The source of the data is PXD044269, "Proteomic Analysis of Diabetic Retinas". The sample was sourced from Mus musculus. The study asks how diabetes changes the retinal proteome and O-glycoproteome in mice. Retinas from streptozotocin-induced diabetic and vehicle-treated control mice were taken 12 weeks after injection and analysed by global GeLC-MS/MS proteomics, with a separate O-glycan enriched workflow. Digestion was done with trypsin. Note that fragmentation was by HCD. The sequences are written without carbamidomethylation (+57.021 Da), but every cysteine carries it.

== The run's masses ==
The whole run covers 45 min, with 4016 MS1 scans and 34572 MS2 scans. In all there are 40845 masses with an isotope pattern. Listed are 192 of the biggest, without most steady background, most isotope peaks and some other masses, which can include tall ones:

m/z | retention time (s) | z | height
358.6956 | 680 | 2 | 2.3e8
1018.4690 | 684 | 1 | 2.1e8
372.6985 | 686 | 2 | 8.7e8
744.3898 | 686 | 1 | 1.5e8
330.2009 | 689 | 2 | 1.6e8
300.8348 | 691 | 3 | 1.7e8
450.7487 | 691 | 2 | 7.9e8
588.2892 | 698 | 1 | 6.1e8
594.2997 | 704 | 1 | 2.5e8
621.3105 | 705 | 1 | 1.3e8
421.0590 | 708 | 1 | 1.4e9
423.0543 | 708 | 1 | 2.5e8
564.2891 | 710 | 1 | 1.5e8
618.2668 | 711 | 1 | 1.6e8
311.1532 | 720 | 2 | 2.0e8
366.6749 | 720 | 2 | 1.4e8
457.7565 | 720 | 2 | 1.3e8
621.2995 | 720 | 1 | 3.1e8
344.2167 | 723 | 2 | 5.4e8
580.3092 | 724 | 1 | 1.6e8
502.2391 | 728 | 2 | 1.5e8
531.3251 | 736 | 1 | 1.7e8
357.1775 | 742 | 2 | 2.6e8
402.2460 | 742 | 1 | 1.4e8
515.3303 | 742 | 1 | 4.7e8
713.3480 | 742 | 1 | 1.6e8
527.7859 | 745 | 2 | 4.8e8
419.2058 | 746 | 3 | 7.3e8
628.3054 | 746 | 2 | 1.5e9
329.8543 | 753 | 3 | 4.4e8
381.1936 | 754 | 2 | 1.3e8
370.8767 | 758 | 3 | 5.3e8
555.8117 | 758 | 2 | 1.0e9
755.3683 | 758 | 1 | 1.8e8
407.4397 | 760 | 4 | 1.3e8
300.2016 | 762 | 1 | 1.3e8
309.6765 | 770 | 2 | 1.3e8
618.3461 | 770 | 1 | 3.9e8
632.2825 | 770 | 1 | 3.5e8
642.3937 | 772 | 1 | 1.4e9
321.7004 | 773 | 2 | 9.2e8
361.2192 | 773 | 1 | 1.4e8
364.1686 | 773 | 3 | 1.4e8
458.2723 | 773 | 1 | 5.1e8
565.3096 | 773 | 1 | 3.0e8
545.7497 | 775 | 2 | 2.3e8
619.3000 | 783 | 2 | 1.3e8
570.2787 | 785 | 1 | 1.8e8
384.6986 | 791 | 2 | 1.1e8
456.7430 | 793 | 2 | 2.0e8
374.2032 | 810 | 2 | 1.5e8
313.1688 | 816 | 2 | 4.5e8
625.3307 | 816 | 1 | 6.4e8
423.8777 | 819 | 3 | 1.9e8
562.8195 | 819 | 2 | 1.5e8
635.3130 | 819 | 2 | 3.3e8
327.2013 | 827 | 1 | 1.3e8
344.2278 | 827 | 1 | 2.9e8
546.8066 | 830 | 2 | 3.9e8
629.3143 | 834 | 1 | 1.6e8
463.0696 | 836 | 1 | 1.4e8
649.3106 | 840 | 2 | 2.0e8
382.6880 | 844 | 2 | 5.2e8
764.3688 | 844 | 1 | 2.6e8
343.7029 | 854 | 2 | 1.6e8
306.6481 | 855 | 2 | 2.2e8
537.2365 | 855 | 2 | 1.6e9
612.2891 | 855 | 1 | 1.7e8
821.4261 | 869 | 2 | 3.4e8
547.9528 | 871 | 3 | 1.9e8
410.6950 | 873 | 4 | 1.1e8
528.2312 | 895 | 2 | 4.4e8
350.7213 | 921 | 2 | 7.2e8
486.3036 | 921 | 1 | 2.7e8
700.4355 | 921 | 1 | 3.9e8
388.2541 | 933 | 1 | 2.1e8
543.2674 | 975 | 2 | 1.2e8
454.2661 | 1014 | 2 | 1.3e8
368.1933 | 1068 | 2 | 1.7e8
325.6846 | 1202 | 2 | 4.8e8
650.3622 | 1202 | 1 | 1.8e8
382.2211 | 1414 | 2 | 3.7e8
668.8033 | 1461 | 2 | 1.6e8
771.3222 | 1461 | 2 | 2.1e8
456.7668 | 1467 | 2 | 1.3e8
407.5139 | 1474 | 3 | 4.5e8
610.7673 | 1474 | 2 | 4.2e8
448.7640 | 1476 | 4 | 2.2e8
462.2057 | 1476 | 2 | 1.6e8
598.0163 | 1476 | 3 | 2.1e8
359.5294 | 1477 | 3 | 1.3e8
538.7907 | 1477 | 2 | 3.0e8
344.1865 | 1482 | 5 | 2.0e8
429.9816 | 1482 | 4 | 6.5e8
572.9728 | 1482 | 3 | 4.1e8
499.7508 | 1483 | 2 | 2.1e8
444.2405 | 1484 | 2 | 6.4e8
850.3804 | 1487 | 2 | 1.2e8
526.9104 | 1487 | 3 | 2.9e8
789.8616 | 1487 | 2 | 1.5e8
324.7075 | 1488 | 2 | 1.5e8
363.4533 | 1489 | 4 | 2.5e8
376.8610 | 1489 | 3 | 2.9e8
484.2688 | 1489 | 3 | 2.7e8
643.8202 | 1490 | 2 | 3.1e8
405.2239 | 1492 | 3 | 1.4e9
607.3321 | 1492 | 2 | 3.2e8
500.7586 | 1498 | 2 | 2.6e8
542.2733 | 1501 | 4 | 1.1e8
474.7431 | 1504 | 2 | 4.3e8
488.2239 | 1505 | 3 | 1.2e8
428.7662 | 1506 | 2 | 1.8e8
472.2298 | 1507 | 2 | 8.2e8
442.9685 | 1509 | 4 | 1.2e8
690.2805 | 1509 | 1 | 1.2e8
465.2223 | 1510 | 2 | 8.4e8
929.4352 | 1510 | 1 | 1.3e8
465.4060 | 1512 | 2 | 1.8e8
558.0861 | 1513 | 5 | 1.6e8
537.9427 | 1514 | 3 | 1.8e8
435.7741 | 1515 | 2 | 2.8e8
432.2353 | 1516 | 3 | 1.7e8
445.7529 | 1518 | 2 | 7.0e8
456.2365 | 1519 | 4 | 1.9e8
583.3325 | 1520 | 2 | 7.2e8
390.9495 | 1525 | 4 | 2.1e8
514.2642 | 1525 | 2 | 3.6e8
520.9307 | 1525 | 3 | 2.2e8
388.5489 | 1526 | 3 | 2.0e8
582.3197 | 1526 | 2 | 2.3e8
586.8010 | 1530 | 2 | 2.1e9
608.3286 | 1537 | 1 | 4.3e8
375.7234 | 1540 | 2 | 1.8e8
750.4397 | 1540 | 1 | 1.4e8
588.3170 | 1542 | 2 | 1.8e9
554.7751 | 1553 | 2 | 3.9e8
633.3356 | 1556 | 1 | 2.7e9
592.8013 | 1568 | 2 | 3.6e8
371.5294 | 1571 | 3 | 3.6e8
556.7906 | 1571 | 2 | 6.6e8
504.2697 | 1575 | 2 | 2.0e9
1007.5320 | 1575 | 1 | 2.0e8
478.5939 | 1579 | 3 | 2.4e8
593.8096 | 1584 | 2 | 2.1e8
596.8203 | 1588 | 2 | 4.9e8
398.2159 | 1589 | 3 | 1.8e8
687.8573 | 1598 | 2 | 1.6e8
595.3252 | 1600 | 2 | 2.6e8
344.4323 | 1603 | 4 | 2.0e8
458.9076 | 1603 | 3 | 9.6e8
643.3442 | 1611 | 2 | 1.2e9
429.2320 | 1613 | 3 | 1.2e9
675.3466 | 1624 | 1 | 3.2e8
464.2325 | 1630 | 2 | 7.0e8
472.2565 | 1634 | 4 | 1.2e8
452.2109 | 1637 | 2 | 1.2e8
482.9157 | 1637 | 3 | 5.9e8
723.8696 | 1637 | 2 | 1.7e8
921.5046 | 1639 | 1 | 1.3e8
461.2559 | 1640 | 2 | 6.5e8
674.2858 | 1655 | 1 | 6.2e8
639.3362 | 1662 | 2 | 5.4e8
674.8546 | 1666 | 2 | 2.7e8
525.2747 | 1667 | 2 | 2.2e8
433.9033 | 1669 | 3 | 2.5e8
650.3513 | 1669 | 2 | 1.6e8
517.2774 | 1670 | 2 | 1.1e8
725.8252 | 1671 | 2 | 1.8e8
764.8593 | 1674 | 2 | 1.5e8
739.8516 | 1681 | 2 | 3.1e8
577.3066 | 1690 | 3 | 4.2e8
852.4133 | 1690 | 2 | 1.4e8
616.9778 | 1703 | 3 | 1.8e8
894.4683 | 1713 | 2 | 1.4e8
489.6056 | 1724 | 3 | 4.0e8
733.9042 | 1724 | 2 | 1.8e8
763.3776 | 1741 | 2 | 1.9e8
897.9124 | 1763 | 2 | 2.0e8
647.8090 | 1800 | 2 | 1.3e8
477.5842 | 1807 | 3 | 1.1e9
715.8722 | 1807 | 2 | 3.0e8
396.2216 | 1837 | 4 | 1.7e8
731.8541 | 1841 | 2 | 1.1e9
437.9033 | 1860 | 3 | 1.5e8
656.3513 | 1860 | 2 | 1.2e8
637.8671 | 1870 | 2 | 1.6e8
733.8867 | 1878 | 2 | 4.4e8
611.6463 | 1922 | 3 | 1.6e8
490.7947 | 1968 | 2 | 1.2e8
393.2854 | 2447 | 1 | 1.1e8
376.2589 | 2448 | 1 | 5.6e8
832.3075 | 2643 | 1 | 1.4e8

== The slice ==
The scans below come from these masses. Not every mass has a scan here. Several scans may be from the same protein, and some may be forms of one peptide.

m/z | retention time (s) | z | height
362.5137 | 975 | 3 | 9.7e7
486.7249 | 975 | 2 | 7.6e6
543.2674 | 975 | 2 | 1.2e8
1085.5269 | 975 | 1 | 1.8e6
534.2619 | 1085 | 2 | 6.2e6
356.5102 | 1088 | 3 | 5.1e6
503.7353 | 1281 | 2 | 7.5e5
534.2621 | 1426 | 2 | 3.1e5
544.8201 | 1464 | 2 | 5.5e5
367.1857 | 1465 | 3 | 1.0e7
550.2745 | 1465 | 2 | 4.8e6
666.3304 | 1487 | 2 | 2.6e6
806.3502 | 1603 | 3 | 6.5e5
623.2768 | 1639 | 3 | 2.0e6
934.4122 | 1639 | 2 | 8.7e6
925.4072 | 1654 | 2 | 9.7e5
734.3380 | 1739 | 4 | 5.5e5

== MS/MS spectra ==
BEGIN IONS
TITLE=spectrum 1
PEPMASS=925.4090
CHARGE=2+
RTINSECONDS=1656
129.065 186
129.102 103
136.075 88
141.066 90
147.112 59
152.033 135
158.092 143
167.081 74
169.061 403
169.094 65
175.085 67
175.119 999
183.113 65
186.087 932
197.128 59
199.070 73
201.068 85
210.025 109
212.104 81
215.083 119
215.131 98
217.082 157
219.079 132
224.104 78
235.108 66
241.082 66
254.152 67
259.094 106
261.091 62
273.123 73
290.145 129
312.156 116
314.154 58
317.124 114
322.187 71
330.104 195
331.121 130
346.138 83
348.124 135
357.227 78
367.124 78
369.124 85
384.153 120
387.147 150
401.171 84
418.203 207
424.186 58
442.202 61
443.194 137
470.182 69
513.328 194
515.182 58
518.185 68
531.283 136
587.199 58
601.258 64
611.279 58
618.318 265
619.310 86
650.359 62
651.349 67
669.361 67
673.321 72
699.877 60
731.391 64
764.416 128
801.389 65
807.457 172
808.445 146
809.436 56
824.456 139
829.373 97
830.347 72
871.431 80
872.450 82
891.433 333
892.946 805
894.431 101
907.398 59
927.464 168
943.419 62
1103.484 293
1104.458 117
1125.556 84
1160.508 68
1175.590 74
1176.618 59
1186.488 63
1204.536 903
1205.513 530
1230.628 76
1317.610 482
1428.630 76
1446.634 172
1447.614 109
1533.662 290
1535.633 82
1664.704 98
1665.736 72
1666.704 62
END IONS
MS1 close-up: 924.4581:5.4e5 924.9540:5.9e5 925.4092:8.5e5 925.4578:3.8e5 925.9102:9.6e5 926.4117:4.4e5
First choice: GQMSEITD(-h2o)DCLSLQDR
Probability: 45%
Lower-ranked matches: GQMSEITDD(-h2o)CLSLQDR 45%
Localization is not certain.
Fragment annotation (top candidate): 158.09: a2, 169.06: b2-17, 175.12: y1, 186.09: b2, 199.07: int(TD(-h2o)), 201.07: int(MS-18), 217.08: int(SE), 219.08: int(MS), 273.12: y2-17, 290.15: y2, 312.16: int(ITD(-h2o)), 317.12: b3, 348.12: int(MSE), 401.17: y3-17, 418.20: y3, 515.18: b5-18, 531.28: y4, 618.32: y5, 731.39: y6, 891.43: y7, 1103.48: y9, 1204.54: y10, 1317.61: y11, 1428.63: y12-18, 1446.63: y12, 1533.66: y13, 1664.70: y14

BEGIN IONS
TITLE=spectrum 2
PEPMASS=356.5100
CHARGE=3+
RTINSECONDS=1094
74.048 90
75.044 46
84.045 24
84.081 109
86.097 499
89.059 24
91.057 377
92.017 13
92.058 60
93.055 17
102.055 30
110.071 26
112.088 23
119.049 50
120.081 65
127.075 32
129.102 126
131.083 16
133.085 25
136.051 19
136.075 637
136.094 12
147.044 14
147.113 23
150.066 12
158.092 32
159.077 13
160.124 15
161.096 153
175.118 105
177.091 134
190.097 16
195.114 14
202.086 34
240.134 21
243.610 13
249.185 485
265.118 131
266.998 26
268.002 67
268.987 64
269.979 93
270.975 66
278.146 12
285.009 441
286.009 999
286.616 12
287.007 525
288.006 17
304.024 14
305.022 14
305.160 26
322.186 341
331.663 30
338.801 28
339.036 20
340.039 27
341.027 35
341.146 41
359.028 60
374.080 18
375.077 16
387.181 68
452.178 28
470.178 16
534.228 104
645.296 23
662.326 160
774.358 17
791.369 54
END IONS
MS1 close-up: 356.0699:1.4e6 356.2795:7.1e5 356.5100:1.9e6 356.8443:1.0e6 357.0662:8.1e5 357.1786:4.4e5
First choice: IYEKD(-h2o)DFR
Probability: 45%
Lower-ranked matches: IYEKDD(-h2o)FR 45%
Localization is not certain.
Fragment annotation (top candidate): 84.05: imm(E-18), 84.08: imm(K-17), 86.10: imm(L/I), 102.06: imm(E), 112.09: imm(R-17), 120.08: imm(F), 136.08: imm(Y), 158.09: y1-17, 175.12: y1, 305.16: y2-17, 322.19: y2, 331.66: y5(2+), 341.15: int(KD(-h2o)D), 387.18: y6-18(2+), 534.23: y4, 645.30: y5-17, 662.33: y5, 791.37: y6

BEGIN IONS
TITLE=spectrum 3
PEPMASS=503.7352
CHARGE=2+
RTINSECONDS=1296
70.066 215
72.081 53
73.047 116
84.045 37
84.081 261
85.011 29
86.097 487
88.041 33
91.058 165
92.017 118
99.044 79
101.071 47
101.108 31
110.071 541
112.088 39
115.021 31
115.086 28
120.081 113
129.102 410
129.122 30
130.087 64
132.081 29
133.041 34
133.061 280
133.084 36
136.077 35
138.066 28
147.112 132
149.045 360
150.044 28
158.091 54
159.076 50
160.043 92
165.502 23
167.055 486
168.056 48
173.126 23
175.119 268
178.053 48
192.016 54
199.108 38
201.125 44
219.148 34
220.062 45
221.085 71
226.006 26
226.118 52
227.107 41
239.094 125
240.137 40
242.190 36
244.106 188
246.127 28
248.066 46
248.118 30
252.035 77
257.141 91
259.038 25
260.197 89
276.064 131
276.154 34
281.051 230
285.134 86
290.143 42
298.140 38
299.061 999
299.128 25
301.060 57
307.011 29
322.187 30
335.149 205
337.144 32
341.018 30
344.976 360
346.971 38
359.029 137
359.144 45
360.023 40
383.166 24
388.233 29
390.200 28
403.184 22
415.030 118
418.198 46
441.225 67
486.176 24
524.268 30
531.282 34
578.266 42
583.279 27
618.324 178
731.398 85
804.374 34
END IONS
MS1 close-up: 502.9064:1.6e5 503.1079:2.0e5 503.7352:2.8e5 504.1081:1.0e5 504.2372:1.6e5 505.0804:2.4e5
First choice: DCLSLQDR
Probability: 80%
Fragment annotation: 84.05: imm(Q-17), 86.10: imm(L/I), 88.04: a1, 101.07: imm(Q), 112.09: imm(R-17), 133.04: imm(C(cam)), 158.09: y1-17, 175.12: y1, 248.07: a2, 257.14: y4-18(2+), 276.06: b2, 290.14: y2, 418.20: y3, 531.28: y4, 618.32: y5, 731.40: y6

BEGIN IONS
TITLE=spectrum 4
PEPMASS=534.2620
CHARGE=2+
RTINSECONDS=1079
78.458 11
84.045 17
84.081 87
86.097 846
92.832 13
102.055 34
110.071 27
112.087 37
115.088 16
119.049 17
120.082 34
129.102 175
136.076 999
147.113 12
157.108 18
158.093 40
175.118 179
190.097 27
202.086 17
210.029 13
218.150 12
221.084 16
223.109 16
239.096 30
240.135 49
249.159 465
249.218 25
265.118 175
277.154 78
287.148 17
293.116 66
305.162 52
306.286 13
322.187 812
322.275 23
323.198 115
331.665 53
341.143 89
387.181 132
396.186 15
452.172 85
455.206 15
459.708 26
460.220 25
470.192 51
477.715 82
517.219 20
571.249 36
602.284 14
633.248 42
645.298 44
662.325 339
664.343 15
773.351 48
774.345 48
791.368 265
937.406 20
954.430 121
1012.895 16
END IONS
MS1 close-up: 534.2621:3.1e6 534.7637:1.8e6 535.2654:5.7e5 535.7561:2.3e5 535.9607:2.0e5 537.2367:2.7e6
First choice: IYEKD(-h2o)DFR
Probability: 45%
Lower-ranked matches: IYEKDD(-h2o)FR 45%
Localization is not certain.
Fragment annotation (top candidate): 84.05: imm(E-18), 84.08: imm(K-17), 86.10: imm(L/I), 102.06: imm(E), 112.09: imm(R-17), 120.08: imm(F), 136.08: imm(Y), 157.11: y1-18, 158.09: y1-17, 175.12: y1, 249.16: a2, 277.15: b2, 305.16: y2-17, 322.19: y2, 331.67: y5(2+), 341.14: int(KD(-h2o)D), 387.18: y6-18(2+), 396.19: y6(2+), 477.72: y7(2+), 645.30: y5-17, 662.33: y5, 773.35: y6-18, 774.35: y6-17, 791.37: y6, 937.41: y7-17, 954.43: y7

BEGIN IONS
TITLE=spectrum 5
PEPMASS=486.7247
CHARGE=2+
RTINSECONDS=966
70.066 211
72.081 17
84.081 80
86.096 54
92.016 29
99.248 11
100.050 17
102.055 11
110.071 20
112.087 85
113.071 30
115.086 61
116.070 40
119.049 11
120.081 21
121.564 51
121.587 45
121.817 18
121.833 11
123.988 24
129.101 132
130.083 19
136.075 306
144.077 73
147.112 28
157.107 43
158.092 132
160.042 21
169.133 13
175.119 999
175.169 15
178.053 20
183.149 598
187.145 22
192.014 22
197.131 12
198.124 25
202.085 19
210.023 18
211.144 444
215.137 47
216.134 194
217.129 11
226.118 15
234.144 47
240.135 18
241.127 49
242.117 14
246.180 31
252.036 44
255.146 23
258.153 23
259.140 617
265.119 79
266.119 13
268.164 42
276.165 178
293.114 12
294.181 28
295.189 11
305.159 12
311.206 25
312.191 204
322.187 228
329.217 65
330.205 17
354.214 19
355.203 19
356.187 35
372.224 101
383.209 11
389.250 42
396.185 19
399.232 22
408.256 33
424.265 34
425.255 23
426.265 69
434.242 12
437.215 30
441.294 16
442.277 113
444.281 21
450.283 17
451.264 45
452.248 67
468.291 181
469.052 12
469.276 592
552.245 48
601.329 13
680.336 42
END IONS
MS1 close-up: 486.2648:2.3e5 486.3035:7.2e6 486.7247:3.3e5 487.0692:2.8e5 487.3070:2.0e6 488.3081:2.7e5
First choice: YEKDDFR
Probability: 95%
Fragment annotation: 84.08: imm(K-17), 102.06: imm(E), 112.09: imm(R-17), 120.08: imm(F), 136.08: imm(Y), 157.11: y1-18, 158.09: y1-17, 175.12: y1, 265.12: a2, 293.11: b2, 305.16: y2-17, 322.19: y2, 396.19: y6-18(2+), 437.22: y3, 552.25: y4, 680.34: y5

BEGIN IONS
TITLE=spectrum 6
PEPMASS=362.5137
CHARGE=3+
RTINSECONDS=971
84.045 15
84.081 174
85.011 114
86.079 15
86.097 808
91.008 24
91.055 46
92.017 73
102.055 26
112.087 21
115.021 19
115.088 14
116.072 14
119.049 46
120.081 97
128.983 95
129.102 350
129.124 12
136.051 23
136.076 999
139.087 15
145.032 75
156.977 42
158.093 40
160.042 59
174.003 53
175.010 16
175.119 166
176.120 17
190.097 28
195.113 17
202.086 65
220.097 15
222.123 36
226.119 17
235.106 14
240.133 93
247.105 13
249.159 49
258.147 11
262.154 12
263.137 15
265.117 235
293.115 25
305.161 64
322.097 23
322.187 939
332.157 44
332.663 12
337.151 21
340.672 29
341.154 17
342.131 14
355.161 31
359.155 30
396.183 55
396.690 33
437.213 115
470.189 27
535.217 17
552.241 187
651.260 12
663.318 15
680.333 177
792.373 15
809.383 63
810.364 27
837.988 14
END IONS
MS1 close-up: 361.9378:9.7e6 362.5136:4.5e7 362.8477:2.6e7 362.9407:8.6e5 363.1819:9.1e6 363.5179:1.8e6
Relative to scan 5, this peptide measures about 113.08 Da heavier. The two peak together, so the shorter may have broken off the longer in the ion source. The peaks in common include that scan's y1, y2, y3, y4 and y5.
First choice: IYEKDDFR
Probability: 99%
Fragment annotation: 84.05: imm(E-18), 84.08: imm(K-17), 86.10: imm(L/I), 102.06: imm(E), 112.09: imm(R-17), 120.08: imm(F), 136.08: imm(Y), 158.09: y1-17, 175.12: y1, 176.12: y1+i, 240.13: int(EK-18), 249.16: a2, 258.15: int(EK), 265.12: int(YE-28), 293.12: int(YE), 305.16: y2-17, 322.19: y2, 332.16: y5-17(2+), 340.67: y5(2+), 359.16: int(KDD), 396.18: y6-18(2+), 437.21: y3, 535.22: y4-17, 552.24: y4, 680.33: y5, 809.38: y6

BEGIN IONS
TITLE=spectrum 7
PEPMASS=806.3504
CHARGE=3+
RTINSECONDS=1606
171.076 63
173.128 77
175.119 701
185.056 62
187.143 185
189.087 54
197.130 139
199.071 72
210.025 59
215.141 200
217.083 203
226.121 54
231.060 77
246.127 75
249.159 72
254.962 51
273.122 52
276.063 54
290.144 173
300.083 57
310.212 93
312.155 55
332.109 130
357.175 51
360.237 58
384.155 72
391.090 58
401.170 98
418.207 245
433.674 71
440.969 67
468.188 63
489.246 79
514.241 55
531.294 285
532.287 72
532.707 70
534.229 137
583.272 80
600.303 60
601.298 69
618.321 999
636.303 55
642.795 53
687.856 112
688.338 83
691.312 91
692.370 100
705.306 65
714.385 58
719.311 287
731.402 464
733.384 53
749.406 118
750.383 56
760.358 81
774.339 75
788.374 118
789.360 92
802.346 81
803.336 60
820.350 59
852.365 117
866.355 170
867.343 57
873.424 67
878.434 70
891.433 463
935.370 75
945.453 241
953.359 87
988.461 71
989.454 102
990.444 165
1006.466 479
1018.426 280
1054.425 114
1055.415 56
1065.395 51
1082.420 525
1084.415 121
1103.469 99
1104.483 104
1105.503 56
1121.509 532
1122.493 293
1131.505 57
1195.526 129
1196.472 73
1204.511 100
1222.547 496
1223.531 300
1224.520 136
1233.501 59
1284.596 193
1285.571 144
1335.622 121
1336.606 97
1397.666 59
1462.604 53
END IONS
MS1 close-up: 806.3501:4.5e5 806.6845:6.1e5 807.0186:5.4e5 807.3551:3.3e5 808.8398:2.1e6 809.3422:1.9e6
First choice: DDFRGQM(ox)SEITDDCLSLQDR
Probability: 99%
Fragment annotation: 175.12: y1, 187.14: int(IT-28), 189.09: int(SE-28), 197.13: int(IT-18), 199.07: int(SE-18), 215.14: int(IT), 217.08: int(SE), 231.06: b2, 273.12: y2-17, 276.06: int(DC), 290.14: y2, 332.11: int(TDD), 357.18: int(LQD), 391.09: int(DDC), 418.21: y3, 433.67: b7(2+), 468.19: b8-18(2+), 531.29: y4, 532.71: b9-18(2+), 534.23: b4, 600.30: y5-18, 601.30: y5-17, 618.32: y5, 691.31: a6, 714.39: y6-17, 719.31: b6, 731.40: y6, 802.35: b7-64, 866.36: b7, 873.42: y7-18, 891.43: y7, 935.37: b8-18, 988.46: y8-18, 989.45: y8-17, 1006.47: y8, 1018.43: b9-64, 1054.43: a9, 1065.40: b9-17, 1082.42: b9, 1103.47: y9-18, 1104.48: y9-17, 1121.51: y9, 1131.51: b10-64, 1195.53: b10, 1204.51: y10-18, 1222.55: y10, 1335.62: y11, 1462.60: b13-64

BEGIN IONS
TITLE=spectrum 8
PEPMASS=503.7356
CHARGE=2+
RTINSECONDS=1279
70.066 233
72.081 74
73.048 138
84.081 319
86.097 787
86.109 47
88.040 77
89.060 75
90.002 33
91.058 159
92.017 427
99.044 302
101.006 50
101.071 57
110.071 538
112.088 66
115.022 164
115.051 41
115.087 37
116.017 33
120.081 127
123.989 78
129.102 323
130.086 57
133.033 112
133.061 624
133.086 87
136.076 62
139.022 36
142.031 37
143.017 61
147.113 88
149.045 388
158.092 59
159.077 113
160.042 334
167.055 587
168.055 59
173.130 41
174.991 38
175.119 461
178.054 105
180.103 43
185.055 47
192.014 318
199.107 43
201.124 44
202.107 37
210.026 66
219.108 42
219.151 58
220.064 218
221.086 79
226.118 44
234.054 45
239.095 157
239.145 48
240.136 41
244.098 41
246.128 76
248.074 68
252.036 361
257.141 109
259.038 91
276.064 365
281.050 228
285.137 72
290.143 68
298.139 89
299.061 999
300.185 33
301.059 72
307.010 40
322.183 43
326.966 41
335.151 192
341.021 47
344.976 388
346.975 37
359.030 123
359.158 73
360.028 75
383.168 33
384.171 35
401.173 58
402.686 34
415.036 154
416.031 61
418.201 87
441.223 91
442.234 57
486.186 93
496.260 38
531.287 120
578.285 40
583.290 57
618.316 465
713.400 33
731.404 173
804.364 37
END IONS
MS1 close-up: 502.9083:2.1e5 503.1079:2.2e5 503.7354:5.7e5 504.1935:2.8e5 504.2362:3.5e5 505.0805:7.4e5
Relative to scan 7, the neutral mass is about 1410.57 Da lighter. The peaks in common include scan 7's y1, y2, y3, y4, y5 and y6.
First choice: DCLSLQDR
Probability: 99%
Fragment annotation: 86.10: imm(L/I), 88.04: a1, 101.07: imm(Q), 112.09: imm(R-17), 158.09: y1-17, 175.12: y1, 257.14: y4-18(2+), 276.06: b2, 290.14: y2, 401.17: y3-17, 418.20: y3, 531.29: y4, 618.32: y5, 713.40: y6-18, 731.40: y6

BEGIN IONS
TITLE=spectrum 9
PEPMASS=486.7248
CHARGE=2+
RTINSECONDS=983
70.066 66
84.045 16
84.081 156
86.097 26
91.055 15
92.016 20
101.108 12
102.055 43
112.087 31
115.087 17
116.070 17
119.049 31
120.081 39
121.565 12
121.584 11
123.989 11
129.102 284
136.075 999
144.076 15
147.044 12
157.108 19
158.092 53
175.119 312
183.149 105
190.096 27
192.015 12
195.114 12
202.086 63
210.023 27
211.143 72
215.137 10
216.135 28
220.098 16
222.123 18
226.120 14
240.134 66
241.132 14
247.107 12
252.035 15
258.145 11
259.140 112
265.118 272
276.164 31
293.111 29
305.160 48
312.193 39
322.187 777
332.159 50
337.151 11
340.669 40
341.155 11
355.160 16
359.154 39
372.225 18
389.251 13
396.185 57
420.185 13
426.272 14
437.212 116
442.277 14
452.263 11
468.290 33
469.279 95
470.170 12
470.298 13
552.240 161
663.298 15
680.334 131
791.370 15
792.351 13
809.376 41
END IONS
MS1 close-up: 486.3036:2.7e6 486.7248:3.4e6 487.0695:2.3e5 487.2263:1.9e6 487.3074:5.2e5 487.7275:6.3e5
Same precursor as scan 5 and at about the same time. Shared peaks include scan 5's b2, y1, y2, y3, y4 and y5.
First choice: YEKDDFR
Probability: 99%
Fragment annotation: 84.05: imm(E-18), 84.08: imm(K-17), 101.11: imm(K), 102.06: imm(E), 112.09: imm(R-17), 120.08: imm(F), 136.08: imm(Y), 157.11: y1-18, 158.09: y1-17, 175.12: y1, 240.13: int(EK-18), 258.15: int(EK), 265.12: a2, 293.11: b2, 305.16: y2-17, 322.19: y2, 332.16: y5-17(2+), 340.67: y5(2+), 359.15: int(KDD), 396.19: y6-18(2+), 420.19: y3-17, 437.21: y3, 552.24: y4, 680.33: y5, 791.37: y6-18, 792.35: y6-17, 809.38: y6

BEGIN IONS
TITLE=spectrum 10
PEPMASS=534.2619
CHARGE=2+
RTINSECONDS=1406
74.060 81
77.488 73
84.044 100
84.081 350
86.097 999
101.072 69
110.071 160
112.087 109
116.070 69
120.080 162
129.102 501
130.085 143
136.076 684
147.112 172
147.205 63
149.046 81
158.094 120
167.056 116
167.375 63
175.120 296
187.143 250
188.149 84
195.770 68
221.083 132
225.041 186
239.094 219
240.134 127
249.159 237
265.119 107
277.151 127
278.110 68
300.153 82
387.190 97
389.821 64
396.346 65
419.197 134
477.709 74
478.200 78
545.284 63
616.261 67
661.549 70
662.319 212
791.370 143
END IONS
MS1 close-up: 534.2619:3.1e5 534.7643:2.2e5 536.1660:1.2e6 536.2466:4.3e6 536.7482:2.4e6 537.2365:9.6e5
Against scan 6, the neutral mass is about 18.01 Da lighter. The peaks in common include scan 6's y1. Moved by the same mass: scan 6's y3 to 419.20, y5 to 662.32, y6 to 791.37.
First choice: IYEKDD(-h2o)FR
Probability: 80%
Lower-ranked matches: IYEKD(-h2o)DFR 5%
Localization is not certain.
Fragment annotation (top candidate): 84.04: imm(E-18), 84.08: imm(K-17), 86.10: imm(L/I), 112.09: imm(R-17), 120.08: imm(F), 136.08: imm(Y), 158.09: y1-17, 175.12: y1, 249.16: a2, 277.15: b2, 387.19: y6-18(2+), 419.20: y3, 477.71: y7(2+), 662.32: y5, 791.37: y6

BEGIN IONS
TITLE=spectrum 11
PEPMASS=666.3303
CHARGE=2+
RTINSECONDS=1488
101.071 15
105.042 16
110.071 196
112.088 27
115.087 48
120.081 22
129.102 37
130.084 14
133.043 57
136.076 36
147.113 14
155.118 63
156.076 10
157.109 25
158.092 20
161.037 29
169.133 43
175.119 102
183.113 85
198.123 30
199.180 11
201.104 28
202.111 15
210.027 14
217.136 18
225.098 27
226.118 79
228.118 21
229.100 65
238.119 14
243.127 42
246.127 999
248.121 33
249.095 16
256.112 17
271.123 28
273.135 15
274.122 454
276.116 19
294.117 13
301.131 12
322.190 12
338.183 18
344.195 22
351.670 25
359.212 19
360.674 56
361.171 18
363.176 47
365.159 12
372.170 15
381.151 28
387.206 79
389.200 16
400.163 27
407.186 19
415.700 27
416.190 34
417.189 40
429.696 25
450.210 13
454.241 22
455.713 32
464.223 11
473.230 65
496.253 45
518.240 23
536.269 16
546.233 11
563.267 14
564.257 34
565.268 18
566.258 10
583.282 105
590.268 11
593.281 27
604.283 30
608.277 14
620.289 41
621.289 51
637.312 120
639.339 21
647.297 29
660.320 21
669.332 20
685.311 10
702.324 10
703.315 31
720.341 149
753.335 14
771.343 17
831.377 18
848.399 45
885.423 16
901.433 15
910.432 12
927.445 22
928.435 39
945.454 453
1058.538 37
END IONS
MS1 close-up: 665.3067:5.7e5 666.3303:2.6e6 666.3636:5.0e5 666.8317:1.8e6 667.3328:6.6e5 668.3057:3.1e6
First choice: CLIPQHSGTYR
Probability: 99%
Fragment annotation: 101.07: imm(Q), 110.07: imm(H), 112.09: imm(R-17), 133.04: a1, 136.08: imm(Y), 157.11: y1-18, 158.09: y1-17, 175.12: y1, 198.12: int(PQ-28), 225.10: int(HS), 226.12: int(PQ), 246.13: a2, 256.11: b2-18, 274.12: b2, 338.18: y2, 351.67: y6-18(2+), 359.21: a3, 360.67: y6(2+), 363.18: int(PQH), 387.21: b3, 415.70: y7-18(2+), 416.19: y7-17(2+), 450.21: int(PQHS), 464.22: y8-18(2+), 473.23: y8(2+), 496.25: y4, 565.27: y5-18, 566.26: y5-17, 583.28: y5, 608.28: int(PQHSGT), 703.32: y6-17, 720.34: y6, 831.38: y7-17, 848.40: y7, 927.45: y8-18, 928.44: y8-17, 945.45: y8, 1058.54: y9

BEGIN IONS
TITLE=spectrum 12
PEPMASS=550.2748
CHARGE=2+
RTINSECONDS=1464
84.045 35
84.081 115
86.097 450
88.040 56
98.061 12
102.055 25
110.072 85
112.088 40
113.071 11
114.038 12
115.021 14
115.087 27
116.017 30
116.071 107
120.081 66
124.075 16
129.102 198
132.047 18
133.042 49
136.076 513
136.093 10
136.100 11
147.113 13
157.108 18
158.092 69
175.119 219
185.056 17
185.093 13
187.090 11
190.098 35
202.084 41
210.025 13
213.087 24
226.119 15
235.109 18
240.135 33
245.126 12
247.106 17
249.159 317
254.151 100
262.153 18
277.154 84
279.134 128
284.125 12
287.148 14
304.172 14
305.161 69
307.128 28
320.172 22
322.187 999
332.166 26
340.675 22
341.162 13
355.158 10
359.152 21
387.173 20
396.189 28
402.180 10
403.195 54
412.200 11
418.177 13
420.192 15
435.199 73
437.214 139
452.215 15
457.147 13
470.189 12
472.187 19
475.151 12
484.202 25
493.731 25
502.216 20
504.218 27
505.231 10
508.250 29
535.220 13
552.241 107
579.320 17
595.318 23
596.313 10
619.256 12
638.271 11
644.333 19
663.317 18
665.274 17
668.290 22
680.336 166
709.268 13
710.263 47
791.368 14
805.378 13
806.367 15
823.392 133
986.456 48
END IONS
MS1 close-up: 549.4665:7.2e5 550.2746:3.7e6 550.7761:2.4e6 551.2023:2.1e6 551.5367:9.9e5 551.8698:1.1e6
Relative to scan 6, this peptide measures about 14.02 Da heavier. Recurring here: that scan's y1, y2, y3, y4 and y5. Moved by the same mass: scan 6's y6 to 823.39.
First choice: IYE(me)KDDFR
Probability: 90%
Fragment annotation: 84.08: imm(K-17), 86.10: imm(L/I), 88.04: imm(D), 112.09: imm(R-17), 120.08: imm(F), 136.08: imm(Y), 157.11: y1-18, 158.09: y1-17, 175.12: y1, 249.16: a2, 277.15: b2, 279.13: int(YE(me)-28), 305.16: y2-17, 307.13: int(YE(me)), 322.19: y2, 403.20: y6-18(2+), 412.20: y6(2+), 437.21: y3, 493.73: y7(2+), 502.22: int(E(me)KDD), 552.24: y4, 680.34: y5, 805.38: y6-18, 806.37: y6-17, 823.39: y6, 986.46: y7

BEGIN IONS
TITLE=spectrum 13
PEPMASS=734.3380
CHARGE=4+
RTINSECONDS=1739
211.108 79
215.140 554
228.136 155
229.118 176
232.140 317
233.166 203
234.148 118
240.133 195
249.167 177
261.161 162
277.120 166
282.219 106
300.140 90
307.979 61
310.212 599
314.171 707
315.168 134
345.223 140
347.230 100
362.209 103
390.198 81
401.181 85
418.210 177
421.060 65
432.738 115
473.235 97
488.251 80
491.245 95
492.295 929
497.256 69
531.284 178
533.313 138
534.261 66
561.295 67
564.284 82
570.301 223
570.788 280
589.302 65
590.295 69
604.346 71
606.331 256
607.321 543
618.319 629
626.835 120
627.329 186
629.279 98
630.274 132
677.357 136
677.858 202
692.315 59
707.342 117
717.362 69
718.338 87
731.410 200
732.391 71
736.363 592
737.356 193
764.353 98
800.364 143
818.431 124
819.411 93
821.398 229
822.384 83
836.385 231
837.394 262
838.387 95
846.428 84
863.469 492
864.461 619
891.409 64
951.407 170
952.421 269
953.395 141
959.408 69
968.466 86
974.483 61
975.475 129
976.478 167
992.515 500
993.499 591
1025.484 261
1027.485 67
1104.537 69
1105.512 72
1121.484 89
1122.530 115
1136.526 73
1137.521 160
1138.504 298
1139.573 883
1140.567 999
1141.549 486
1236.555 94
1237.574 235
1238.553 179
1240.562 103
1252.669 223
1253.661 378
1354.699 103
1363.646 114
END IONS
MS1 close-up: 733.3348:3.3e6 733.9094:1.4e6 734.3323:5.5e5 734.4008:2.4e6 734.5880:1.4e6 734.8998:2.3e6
Compared with scan 8, the neutral mass is about 1927.87 Da heavier. The peaks in common include scan 8's y3, y4, y5 and y6.
First choice: IYEKDDFRGQMSEITDDCLSLQDR
Probability: 90%
Fragment annotation: 401.18: y3-17, 418.21: y3, 531.28: y4, 534.26: b8(2+), 618.32: y5, 692.32: b11(2+), 731.41: y6, 764.35: b6, 800.36: b13(2+), 1121.48: y9
Looks chimeric with: ITIFEKENFIGR (2+), giving 215.14: b2, 232.14: y2, 345.22: y3, 492.30: y4, 606.33: y5, 863.47: y7, 992.52: y8, 1252.67: y10

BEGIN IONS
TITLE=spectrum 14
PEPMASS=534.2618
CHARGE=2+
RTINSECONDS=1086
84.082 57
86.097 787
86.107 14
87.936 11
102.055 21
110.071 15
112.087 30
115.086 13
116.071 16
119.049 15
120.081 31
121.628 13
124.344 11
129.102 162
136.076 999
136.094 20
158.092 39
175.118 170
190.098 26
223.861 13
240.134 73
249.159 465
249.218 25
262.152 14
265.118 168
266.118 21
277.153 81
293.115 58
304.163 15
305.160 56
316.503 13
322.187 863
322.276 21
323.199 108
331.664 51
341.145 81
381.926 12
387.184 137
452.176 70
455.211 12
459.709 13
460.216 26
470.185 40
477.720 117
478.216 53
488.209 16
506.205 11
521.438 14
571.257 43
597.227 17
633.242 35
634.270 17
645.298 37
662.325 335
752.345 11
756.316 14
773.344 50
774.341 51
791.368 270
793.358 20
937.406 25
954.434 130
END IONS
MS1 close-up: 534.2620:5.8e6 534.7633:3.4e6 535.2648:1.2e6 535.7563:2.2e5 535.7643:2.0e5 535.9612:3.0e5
First choice: IYEKD(-h2o)DFR
Probability: 45%
Lower-ranked matches: IYEKDD(-h2o)FR 45%
Localization is not certain.
Fragment annotation (top candidate): 84.08: imm(K-17), 86.10: imm(L/I), 102.06: imm(E), 112.09: imm(R-17), 120.08: imm(F), 136.08: imm(Y), 158.09: y1-17, 175.12: y1, 249.16: a2, 265.12: int(YE-28), 277.15: b2, 293.12: int(YE), 305.16: y2-17, 322.19: y2, 331.66: y5(2+), 341.15: int(KD(-h2o)D), 387.18: y6-18(2+), 470.19: int(EKD(-h2o)D), 477.72: y7(2+), 645.30: y5-17, 662.33: y5, 773.34: y6-18, 774.34: y6-17, 791.37: y6, 937.41: y7-17, 954.43: y7

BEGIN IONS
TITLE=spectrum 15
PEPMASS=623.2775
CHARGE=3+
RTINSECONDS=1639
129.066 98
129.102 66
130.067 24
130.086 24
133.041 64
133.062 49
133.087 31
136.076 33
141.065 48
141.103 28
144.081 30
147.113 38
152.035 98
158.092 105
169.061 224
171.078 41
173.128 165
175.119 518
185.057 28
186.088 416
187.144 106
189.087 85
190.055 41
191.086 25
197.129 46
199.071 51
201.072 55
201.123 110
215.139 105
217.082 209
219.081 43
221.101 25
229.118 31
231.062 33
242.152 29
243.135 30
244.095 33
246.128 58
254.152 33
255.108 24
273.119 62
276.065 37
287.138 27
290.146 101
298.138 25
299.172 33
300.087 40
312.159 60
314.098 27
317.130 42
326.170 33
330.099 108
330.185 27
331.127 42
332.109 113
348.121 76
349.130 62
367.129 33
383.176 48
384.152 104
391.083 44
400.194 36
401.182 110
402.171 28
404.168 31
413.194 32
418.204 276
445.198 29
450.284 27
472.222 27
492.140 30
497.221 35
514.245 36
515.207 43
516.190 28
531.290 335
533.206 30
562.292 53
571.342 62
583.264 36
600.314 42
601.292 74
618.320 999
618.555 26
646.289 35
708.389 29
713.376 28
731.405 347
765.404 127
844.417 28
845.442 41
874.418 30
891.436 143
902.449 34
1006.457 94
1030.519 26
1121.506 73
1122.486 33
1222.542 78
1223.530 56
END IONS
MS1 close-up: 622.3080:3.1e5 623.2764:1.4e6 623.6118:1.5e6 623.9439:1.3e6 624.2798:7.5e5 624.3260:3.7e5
Against scan 8, the neutral mass is about 861.35 Da heavier. The peaks in common include that scan's y1, y2, y3, y4, y5 and y6.
First choice: GQMSEITDDCLSLQDR
Probability: 99%
Fragment annotation: 133.04: imm(C(cam)), 158.09: a2, 169.06: b2-17, 173.13: int(LS-28), 175.12: y1, 186.09: b2, 187.14: int(IT-28), 189.09: int(SE-28), 191.09: int(MS-28), 197.13: int(IT-18), 199.07: int(SE-18), 201.07: int(MS-18), 201.12: int(LS), 215.14: int(IT), 217.08: int(SE), 219.08: int(MS), 231.06: int(DD), 242.15: int(LQ), 243.14: int(EI), 244.10: int(QD), 273.12: y2-17, 276.07: int(DC), 290.15: y2, 314.10: int(TDD-18), 317.13: b3, 332.11: int(TDD), 348.12: int(MSE), 400.19: y3-18, 401.18: y3-17, 418.20: y3, 492.14: int(TDDC), 531.29: y4, 533.21: b5, 600.31: y5-18, 601.29: y5-17, 618.32: y5, 646.29: b6, 731.41: y6, 874.42: y7-17, 891.44: y7, 1006.46: y8, 1121.51: y9, 1222.54: y10

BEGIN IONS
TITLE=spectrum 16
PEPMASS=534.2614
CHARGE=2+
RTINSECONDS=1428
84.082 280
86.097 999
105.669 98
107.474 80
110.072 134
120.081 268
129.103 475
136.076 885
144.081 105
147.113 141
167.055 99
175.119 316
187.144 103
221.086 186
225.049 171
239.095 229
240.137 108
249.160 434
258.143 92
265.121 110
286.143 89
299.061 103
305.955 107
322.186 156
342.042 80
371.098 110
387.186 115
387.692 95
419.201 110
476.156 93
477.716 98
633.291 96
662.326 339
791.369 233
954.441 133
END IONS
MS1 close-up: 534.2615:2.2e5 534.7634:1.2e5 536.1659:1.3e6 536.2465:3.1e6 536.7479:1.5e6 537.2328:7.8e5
Relative to scan 6, the neutral mass is about 18.01 Da lighter. Recurring here: that scan's y1 and y2. Moved by the same mass: that scan's y3 to 419.20, y5 to 662.33, y6 to 791.37.
First choice: IYEKDD(-h2o)FR
Probability: 80%
Lower-ranked matches: IYEKD(-h2o)DFR 10%
Localization is not certain.
Fragment annotation (top candidate): 84.08: imm(K-17), 86.10: imm(L/I), 120.08: imm(F), 136.08: imm(Y), 175.12: y1, 249.16: a2, 258.14: int(EK), 322.19: y2, 387.19: y6-18(2+), 419.20: y3, 477.72: y7(2+), 662.33: y5, 791.37: y6, 954.44: y7

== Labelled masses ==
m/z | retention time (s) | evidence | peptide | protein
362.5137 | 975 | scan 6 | IYEKDDFR | Crygb
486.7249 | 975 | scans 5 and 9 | YEKDDFR | Crygb
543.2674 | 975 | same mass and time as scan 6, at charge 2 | IYEKDDFR | Crygb
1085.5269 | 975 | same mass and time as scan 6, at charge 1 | IYEKDDFR | Crygb
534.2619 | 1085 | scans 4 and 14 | IYEKD(-h2o)DFR (site uncertain) | Crygb
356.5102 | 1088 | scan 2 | IYEKD(-h2o)DFR (site uncertain) | Crygb
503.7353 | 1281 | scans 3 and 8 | DCLSLQDR | Crygb
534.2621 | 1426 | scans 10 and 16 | IYEKDD(-h2o)FR (site uncertain) | Crygb
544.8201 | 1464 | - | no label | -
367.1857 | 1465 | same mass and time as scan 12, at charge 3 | IYE(me)KDDFR | Crygb
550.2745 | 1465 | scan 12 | IYE(me)KDDFR | Crygb
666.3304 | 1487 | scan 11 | CLIPQHSGTYR | Crygb
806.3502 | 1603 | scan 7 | DDFRGQM(ox)SEITDDCLSLQDR | Crygb
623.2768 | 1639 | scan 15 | GQMSEITDDCLSLQDR | Crygb
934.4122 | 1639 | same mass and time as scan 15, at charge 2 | GQMSEITDDCLSLQDR | Crygb
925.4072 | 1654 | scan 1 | GQMSEITD(-h2o)DCLSLQDR (site uncertain) | Crygb
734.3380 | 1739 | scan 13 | IYEKDDFRGQMSEITDDCLSLQDR | Crygb

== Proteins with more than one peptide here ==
- Scans 1, 2, 4, 5, 6, 7, 8, 9, 10, 11, 12, 13, 14, 15 and 16: 7 peptides of Gamma-crystallin B (Crygb, P04344). These scans cover residues 80-90 and 93-116 of its 175 residues. Scan 3 may belong here too.